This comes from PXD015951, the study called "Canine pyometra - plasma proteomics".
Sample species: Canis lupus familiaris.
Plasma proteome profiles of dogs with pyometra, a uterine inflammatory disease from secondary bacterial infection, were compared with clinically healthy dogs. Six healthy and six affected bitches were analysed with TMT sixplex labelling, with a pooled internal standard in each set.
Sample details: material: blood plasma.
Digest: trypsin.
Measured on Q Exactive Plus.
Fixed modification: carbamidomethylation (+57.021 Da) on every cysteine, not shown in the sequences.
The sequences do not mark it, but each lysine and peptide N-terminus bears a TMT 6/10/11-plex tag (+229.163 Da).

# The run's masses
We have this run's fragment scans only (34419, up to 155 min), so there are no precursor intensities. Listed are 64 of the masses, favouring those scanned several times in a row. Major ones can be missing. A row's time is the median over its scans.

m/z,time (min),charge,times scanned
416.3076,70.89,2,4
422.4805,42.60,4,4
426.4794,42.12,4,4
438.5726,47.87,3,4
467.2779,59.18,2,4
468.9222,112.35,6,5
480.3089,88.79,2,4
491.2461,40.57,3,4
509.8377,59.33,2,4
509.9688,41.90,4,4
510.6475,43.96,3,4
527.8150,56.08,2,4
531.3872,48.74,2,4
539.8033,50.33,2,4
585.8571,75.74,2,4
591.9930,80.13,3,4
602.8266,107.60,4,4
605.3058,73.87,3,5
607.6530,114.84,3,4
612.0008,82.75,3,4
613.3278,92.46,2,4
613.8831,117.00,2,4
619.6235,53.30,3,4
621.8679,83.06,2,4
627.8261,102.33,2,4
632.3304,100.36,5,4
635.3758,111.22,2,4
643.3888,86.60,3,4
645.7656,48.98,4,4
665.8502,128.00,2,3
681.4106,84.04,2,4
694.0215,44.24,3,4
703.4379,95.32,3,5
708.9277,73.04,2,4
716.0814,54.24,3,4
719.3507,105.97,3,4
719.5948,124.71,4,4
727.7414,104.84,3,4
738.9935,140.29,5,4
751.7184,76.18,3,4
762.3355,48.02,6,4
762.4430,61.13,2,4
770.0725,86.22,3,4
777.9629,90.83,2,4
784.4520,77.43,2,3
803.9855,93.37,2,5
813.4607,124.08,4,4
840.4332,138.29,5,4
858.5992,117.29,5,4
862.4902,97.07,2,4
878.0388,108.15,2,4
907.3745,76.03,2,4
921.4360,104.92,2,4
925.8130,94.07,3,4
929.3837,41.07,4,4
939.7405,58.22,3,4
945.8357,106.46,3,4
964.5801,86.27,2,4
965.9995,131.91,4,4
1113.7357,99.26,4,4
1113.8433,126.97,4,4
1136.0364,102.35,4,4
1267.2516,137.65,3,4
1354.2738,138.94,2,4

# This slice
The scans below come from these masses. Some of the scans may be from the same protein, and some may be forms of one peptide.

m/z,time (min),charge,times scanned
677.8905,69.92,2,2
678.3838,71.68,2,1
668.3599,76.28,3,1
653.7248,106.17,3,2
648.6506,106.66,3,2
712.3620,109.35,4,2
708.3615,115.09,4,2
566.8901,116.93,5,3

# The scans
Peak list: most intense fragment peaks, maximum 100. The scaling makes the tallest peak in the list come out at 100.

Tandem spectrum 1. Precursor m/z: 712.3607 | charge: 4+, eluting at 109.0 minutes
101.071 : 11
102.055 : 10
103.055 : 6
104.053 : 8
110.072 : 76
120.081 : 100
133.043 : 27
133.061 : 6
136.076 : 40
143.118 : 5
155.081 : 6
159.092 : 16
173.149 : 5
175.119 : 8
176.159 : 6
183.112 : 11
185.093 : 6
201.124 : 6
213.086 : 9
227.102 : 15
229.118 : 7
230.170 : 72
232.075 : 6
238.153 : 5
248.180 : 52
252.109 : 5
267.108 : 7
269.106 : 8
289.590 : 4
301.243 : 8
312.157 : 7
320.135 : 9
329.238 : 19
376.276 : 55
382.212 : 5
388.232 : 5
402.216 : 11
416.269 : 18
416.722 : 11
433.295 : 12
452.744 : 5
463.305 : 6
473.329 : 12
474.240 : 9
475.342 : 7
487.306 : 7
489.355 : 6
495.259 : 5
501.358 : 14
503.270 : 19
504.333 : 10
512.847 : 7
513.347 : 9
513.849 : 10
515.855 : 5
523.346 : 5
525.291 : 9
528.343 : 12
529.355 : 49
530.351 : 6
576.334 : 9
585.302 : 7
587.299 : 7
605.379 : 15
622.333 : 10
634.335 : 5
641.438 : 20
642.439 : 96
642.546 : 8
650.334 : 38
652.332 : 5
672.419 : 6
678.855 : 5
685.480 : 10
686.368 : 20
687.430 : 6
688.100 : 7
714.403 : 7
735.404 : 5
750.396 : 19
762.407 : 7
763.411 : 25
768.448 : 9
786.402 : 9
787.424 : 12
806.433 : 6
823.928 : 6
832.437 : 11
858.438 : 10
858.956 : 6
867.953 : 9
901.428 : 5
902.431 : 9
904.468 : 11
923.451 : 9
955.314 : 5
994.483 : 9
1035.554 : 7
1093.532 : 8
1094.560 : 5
Ions assigned: {"imm. F": 120.08, "imm. H": 110.07, "whole tag": 230.17, "y1": 376.28, "imm. Y": 136.08, "b4": 650.33, "imm. C(cam)": 133.04, "b5": 763.41, "b3": 503.27, "y3": 605.38, "imm. Q": 101.07, "b2": 402.22, "y2": 504.33, "imm. E": 102.06, "b6": 923.45, "b7": 994.48, "y4": 768.45, "imm. M": 104.05, "y12³⁺": 585.30, "y2-NH3": 487.31}
Best candidate: GDTFICAVM[Oxidation]HEALHNHYTQK
Est. probability: 0.90
Close rivals: GDTFICAVMHEALHNH[Oxidation]YTQK - 0.05
The site of the modification is ambiguous.
From: Ig-like domain-containing protein (A0A8I3P2N6)

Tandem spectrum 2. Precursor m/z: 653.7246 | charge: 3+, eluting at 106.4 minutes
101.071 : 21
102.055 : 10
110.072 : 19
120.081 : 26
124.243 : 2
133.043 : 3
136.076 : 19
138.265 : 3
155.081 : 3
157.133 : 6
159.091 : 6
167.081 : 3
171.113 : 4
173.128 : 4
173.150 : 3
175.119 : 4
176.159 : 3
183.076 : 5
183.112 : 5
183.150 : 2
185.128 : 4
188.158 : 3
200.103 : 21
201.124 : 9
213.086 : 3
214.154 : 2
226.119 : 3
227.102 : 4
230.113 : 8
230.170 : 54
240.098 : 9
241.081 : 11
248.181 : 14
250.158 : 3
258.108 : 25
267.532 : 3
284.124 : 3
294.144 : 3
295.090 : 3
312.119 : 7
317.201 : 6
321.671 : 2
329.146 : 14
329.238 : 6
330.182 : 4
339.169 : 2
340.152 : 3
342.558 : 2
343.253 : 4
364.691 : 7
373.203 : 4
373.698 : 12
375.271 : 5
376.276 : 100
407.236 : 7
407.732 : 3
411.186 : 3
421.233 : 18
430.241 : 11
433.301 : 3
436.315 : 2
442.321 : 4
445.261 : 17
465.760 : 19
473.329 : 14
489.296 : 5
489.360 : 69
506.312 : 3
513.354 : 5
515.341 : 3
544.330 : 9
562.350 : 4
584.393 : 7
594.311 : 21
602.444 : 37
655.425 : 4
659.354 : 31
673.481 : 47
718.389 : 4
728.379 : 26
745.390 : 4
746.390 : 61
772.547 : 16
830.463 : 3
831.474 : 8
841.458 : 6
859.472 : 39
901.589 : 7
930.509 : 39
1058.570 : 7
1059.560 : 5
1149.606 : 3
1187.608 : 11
Ions assigned: {"y1": 376.28, "y2": 489.36, "b5": 746.39, "whole tag": 230.17, "y4": 673.48, "b6": 859.47, "b7": 930.51, "y3": 602.44, "b4": 659.35, "b5-H2O": 728.38, "int(QE)": 258.11, "int(AQ)": 200.10, "imm. Q": 101.07, "b2": 445.26, "y5": 772.55, "int(AQE)": 329.15, "b9": 1187.61, "imm. E": 102.06, "b3": 544.33, "int(SL)": 201.12, "int(QE-H2O)": 240.10, "int(QE-CO)": 230.11, "a6": 831.47, "b8": 1058.57, "y6": 901.59, "int(LA-CO)": 157.13, "b1": 317.20, "b6-H2O": 841.46, "int(SL-H2O)": 183.11, "a5": 718.39, "int(VA)": 171.11, "int(SL-CO)": 173.13, "int(LA)": 185.13}
Best candidate: SQVDSLAQEVALLK
Est. probability: 0.99
From: C-type lectin domain family 3 member B (CLEC3B, A0A8C0N269)

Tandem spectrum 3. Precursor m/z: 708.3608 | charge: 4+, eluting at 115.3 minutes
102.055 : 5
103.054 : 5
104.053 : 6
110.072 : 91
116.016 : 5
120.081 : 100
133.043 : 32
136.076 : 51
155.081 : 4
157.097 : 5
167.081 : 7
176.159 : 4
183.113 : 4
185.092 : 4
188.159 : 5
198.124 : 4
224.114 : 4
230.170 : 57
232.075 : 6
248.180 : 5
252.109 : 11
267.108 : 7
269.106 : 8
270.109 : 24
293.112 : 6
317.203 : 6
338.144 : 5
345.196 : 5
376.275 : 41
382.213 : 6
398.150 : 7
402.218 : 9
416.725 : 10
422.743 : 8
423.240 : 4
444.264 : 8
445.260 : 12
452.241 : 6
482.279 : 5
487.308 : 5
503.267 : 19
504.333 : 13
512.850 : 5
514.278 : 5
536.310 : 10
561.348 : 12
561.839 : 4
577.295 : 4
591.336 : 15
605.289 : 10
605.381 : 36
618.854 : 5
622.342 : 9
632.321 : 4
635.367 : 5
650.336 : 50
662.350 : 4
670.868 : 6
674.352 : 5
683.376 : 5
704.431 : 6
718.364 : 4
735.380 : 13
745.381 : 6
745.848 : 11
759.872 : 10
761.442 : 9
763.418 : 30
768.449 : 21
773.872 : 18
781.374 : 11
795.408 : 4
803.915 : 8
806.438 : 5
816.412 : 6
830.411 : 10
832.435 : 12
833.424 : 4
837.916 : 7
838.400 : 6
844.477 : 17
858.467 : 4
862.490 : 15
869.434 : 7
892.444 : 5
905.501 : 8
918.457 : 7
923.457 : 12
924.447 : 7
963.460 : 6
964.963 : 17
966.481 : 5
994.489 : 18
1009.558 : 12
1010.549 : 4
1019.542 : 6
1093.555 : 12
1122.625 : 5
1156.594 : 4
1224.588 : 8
Relative to scan 1, this peptide measures about 16.00 Da lighter. The peaks in common include scan 1's b4, b5, b6, b7, y1, y2, y3 and y4.
Ions assigned: {"imm. F": 120.08, "imm. H": 110.07, "whole tag": 230.17, "imm. Y": 136.08, "b4": 650.34, "y1": 376.28, "y3": 605.38, "imm. C(cam)": 133.04, "b5": 763.42, "y4": 768.45, "b3": 503.27, "b7": 994.49, "y2": 504.33, "y10²⁺": 735.38, "b8": 1093.56, "b6": 923.46, "b12²⁺": 781.37, "int(HN)": 252.11, "b11²⁺": 745.85, "a4": 622.34, "b2": 402.22, "y5": 905.50, "y11²⁺": 803.92, "b9": 1224.59, "int(MH)": 269.11, "b13²⁺": 837.92, "int(MHE)": 398.15, "int(HE)": 267.11, "y12²⁺": 869.43, "y6": 1019.54, "int(CA)": 232.08, "y9²⁺": 670.87, "b15²⁺": 963.46, "imm. M": 104.05, "y2-NH3": 487.31, "imm. E": 102.06, "int(HEA)": 338.14, "int(HN-CO)": 224.11, "y11-NH3²⁺": 795.41, "y7": 1156.59, "y9-NH3²⁺": 662.35, "b4-H2O": 632.32}
Best candidate: GDTFICAVMHEALHNHYTQK
Est. probability: 0.99
From: Ig-like domain-containing protein (A0A8I3P2N6)

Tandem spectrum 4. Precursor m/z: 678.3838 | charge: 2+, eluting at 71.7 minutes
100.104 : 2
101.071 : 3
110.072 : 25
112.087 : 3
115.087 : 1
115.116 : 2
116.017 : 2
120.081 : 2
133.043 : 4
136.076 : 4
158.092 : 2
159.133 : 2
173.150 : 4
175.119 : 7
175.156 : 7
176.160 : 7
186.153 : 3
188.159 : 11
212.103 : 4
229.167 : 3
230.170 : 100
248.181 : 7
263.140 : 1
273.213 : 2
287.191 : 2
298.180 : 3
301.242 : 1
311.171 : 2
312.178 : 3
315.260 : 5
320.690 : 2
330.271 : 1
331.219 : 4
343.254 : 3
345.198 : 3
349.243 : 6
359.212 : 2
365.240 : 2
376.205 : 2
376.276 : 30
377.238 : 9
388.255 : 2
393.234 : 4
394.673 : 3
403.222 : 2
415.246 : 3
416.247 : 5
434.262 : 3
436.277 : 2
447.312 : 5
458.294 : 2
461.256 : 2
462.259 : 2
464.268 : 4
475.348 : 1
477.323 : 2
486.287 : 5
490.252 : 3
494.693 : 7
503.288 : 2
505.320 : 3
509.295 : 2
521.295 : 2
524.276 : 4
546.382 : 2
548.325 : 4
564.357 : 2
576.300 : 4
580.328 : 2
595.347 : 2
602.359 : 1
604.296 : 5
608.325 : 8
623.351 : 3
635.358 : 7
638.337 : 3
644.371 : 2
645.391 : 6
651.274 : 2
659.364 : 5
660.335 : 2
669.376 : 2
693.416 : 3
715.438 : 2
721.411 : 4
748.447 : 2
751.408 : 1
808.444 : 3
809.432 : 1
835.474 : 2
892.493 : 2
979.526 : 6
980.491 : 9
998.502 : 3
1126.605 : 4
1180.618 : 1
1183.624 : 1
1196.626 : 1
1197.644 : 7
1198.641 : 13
Ions assigned: {"whole tag": 230.17, "y1": 376.28, "b8": 980.49, "b1": 377.24, "b4": 608.33, "y4": 635.36, "y8": 979.53, "a1": 349.24, "b5": 721.41, "y3": 548.33, "b2": 464.27, "a5": 693.42, "b6": 808.44, "y7": 892.49, "precursor-H2O²⁺": 669.38, "b3": 521.30, "b3-H2O": 503.29, "a4": 580.33, "imm. F": 120.08, "y6": 835.47, "a2": 436.28, "y5": 748.45}
Best candidate: FSGSISGN[Deamidated]K
Est. probability: 0.98
From: Ig-like domain-containing protein (A0A8C0PB01)

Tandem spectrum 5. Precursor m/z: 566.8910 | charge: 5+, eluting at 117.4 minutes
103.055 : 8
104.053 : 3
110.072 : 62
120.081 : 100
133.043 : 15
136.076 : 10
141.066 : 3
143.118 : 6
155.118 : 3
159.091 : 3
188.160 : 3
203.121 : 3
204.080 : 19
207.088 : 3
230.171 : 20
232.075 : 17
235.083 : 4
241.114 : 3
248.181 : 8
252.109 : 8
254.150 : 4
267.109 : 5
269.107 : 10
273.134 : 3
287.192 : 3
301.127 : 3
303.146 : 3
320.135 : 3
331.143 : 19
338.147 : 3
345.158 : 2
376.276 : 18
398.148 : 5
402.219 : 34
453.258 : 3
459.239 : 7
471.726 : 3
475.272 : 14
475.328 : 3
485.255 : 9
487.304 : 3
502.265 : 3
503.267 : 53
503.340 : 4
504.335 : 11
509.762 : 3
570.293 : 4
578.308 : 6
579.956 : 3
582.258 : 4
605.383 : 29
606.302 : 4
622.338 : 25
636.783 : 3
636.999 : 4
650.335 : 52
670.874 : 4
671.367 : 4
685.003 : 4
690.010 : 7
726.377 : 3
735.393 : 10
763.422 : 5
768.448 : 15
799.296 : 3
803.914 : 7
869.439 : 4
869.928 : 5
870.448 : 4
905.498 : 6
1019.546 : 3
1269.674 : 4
Same neutral mass as scan 3, in a different charge state, but 2 min later. Shared peaks include scan 3's y3, y4, y5, y6, y9²⁺, y10²⁺, y11²⁺ and y12²⁺.
Ions assigned: {"imm. F": 120.08, "imm. H": 110.07, "b3": 503.27, "b4": 650.34, "b2": 402.22, "y3": 605.38, "a4": 622.34, "whole tag": 230.17, "int(CAV)": 331.14, "int(CA-CO)": 204.08, "y1": 376.28, "int(CA)": 232.08, "imm. C(cam)": 133.04, "y4": 768.45, "a3": 475.27, "y2": 504.34, "int(MH)": 269.11, "y10²⁺": 735.39, "imm. Y": 136.08, "b3-H2O": 485.26, "int(HN)": 252.11, "y11²⁺": 803.91, "y15³⁺": 690.01, "y5": 905.50, "b5": 763.42, "int(HE)": 267.11, "int(MHE)": 398.15, "y7-NH3²⁺": 570.29, "y8": 1269.67, "y12²⁺": 869.44, "y9²⁺": 670.87, "y6": 1019.55, "y5²⁺": 453.26, "y12³⁺": 579.96, "int(HEA)": 338.15, "int(HY)": 301.13, "b1": 287.19, "y2-NH3": 487.30, "int(HEA-H2O)": 320.14, "imm. M": 104.05, "y10-H2O²⁺": 726.38, "int(MH-CO)": 241.11, "int(HY-CO)": 273.13, "int(ICA)": 345.16}
Best candidate: GDTFICAVMHEALHNHYTQK
Est. probability: 0.99
From: Ig-like domain-containing protein (A0A8I3P2N6)

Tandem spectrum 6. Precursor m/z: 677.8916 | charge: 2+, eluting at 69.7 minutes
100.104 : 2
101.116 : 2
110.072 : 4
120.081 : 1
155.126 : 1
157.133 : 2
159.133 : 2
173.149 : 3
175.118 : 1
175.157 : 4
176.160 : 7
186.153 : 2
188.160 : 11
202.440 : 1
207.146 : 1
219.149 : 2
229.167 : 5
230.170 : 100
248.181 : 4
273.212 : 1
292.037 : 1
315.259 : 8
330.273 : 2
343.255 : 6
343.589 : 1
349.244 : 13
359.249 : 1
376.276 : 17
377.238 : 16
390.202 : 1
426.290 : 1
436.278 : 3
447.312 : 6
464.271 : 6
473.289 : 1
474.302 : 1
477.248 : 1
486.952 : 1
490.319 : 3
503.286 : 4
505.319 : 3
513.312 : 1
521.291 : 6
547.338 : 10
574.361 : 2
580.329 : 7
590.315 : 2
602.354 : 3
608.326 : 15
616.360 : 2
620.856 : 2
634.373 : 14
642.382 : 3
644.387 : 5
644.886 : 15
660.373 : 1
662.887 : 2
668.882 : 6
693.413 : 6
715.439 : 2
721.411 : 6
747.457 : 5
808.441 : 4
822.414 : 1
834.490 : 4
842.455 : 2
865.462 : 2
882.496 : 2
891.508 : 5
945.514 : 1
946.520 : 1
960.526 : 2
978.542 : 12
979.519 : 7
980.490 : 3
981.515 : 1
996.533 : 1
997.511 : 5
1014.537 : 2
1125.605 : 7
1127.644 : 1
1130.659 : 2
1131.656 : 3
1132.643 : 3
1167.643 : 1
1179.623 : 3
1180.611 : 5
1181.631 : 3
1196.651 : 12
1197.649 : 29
Relative to scan 4, this peptide measures about 0.98 Da lighter. The peaks in common include that scan's b1, b2, b3, b4, b5, b6 and y1. Shifted by that mass: that scan's y3 to 547.34, y4 to 634.37, y5 to 747.46, y6 to 834.49, y7 to 891.51.
Ions assigned: {"whole tag": 230.17, "y1": 376.28, "b1": 377.24, "b4": 608.33, "y4": 634.37, "a1": 349.24, "y8": 978.54, "y3": 547.34, "a4": 580.33, "a5": 693.41, "b2": 464.27, "b3": 521.29, "precursor-H2O²⁺": 668.88, "b5": 721.41, "y7": 891.51, "y5": 747.46, "b6": 808.44, "b3-H2O": 503.29, "y6": 834.49, "a2": 436.28, "y2": 490.32, "y8-H2O": 960.53, "y4-H2O": 616.36, "b7": 865.46, "b4-H2O": 590.32, "y1-NH3": 359.25, "y2-NH3": 473.29, "imm. F": 120.08}
Best candidate: FSGSISGNK
Est. probability: 0.99
From: Ig-like domain-containing protein (A0A8C0PB01)

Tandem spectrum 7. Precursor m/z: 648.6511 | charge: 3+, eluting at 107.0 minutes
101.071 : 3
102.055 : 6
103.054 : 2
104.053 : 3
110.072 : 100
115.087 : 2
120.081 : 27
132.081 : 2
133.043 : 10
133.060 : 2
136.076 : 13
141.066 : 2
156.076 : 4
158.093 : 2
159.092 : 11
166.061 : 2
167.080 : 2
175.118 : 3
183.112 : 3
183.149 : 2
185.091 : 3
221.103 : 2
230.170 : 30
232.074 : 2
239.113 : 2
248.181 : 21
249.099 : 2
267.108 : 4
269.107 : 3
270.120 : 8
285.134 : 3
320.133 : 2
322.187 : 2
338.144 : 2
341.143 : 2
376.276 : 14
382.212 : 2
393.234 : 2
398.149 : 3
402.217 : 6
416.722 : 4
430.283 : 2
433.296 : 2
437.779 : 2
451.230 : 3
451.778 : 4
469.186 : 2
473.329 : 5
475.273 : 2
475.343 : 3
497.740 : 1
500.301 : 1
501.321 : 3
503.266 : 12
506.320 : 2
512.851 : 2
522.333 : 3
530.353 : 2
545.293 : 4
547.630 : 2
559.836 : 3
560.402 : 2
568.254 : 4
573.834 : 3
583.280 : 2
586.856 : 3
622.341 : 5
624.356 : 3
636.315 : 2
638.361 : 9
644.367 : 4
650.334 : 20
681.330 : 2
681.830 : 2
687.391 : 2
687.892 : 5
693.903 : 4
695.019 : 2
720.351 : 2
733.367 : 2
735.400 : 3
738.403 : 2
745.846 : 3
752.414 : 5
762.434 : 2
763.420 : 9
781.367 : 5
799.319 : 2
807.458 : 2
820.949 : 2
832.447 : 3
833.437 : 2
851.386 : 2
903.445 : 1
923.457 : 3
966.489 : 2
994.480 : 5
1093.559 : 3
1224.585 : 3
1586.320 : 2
Compared with scan 3, the neutral mass is about 886.48 Da lighter. Recurring here: scan 3's b4, b5, b6, b7, b8, b9, b11²⁺ and b12²⁺. Moved by the same mass: scan 3's y6 to 133.06 (y1 here).
Ions assigned: {"imm. H": 110.07, "whole tag": 230.17, "imm. F": 120.08, "b4": 650.33, "b3": 503.27, "imm. C(cam)": 133.04, "b5": 763.42, "y2": 270.12, "imm. E": 102.06, "b2": 402.22, "a4": 622.34, "b12²⁺": 781.37, "b7": 994.48, "int(HE)": 267.11, "int(MH)": 269.11, "b6": 923.46, "b8": 1093.56, "int(MHE)": 398.15, "b11²⁺": 745.85, "imm. M": 104.05, "b9": 1224.59, "int(HEAL)": 451.23, "int(HEA-H2O)": 320.13, "int(HEA)": 338.14, "y6": 720.35, "int(MHEA)": 469.19, "b10²⁺ isotope": 681.83, "y5": 583.28, "y1": 133.06, "int(HE-H2O)": 249.10, "a3": 475.27, "int(CA)": 232.07, "int(HE-CO)": 239.11, "b10²⁺": 681.33, "a7": 966.49, "y7": 851.39, "int(ALH)": 322.19}
Best candidate: GDTFICAVMHEALHN
Est. probability: 0.99
From: Ig-like domain-containing protein (A0A8I3P2N6)

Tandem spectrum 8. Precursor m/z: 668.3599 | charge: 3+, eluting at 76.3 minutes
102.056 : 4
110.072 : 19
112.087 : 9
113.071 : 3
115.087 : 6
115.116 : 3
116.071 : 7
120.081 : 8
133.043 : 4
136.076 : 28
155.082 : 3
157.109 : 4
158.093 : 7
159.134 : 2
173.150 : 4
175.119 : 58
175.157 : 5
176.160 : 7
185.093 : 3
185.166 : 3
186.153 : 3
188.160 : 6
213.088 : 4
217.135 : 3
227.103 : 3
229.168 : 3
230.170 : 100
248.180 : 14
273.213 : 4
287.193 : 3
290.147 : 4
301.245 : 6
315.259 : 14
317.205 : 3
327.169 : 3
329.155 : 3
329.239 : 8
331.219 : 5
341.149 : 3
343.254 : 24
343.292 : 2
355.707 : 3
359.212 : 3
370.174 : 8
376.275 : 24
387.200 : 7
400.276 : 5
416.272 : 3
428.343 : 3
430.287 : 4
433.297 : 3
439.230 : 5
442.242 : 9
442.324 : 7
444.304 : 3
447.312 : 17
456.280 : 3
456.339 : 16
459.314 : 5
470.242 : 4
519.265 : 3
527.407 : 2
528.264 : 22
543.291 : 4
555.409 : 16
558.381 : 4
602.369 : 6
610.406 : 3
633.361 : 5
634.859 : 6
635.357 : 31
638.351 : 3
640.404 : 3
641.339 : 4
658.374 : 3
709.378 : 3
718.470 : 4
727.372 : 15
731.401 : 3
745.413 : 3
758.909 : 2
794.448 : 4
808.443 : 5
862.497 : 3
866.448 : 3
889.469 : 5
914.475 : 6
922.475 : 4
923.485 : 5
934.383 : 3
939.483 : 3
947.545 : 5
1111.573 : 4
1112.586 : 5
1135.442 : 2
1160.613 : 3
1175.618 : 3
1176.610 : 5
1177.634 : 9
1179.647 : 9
Ions assigned: {"whole tag": 230.17, "y1": 175.12, "imm. Y": 136.08, "imm. H": 110.07, "y7": 727.37, "imm. R-NH3": 112.09, "y3-NH3": 370.17, "y3": 387.20, "y1-NH3": 158.09, "b1": 331.22, "y5": 543.29, "y2": 290.15, "y1-H2O": 157.11, "b2": 444.30}
Best candidate: TIIYNTNSHPSGVPDR with an M+3 precursor
Est. probability: 0.60
From: Ig-like domain-containing protein (A0A8C0PB01), if the peptide is right

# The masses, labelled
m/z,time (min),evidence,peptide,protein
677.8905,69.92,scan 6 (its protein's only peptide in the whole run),FSGSISGNK,Ig-like domain-containing protein (A0A8C0PB01) (rests on one peptide)
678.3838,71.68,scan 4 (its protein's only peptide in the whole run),FSGSISGN[Deamidated]K,Ig-like domain-containing protein (A0A8C0PB01) (rests on one peptide)
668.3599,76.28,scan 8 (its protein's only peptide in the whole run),TIIYNTNSHPSGVPDR with an M+3 precursor (uncertain),"Ig-like domain-containing protein (A0A8C0PB01), if the peptide is right (rests on one peptide)"
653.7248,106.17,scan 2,SQVDSLAQEVALLK,CLEC3B
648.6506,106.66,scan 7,GDTFICAVMHEALHN,Ig-like domain-containing protein (A0A8I3P2N6)
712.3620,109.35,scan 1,GDTFICAVM[Oxidation]HEALHNHYTQK (site uncertain),Ig-like domain-containing protein (A0A8I3P2N6)
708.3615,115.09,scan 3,GDTFICAVMHEALHNHYTQK,Ig-like domain-containing protein (A0A8I3P2N6)
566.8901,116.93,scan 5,GDTFICAVMHEALHNHYTQK,Ig-like domain-containing protein (A0A8I3P2N6)

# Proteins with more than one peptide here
- Scans 1, 3, 5 and 7: 2 peptides of Ig-like domain-containing protein (A0A8I3P2N6). These scans cover residues 445-464 of its 472 residues.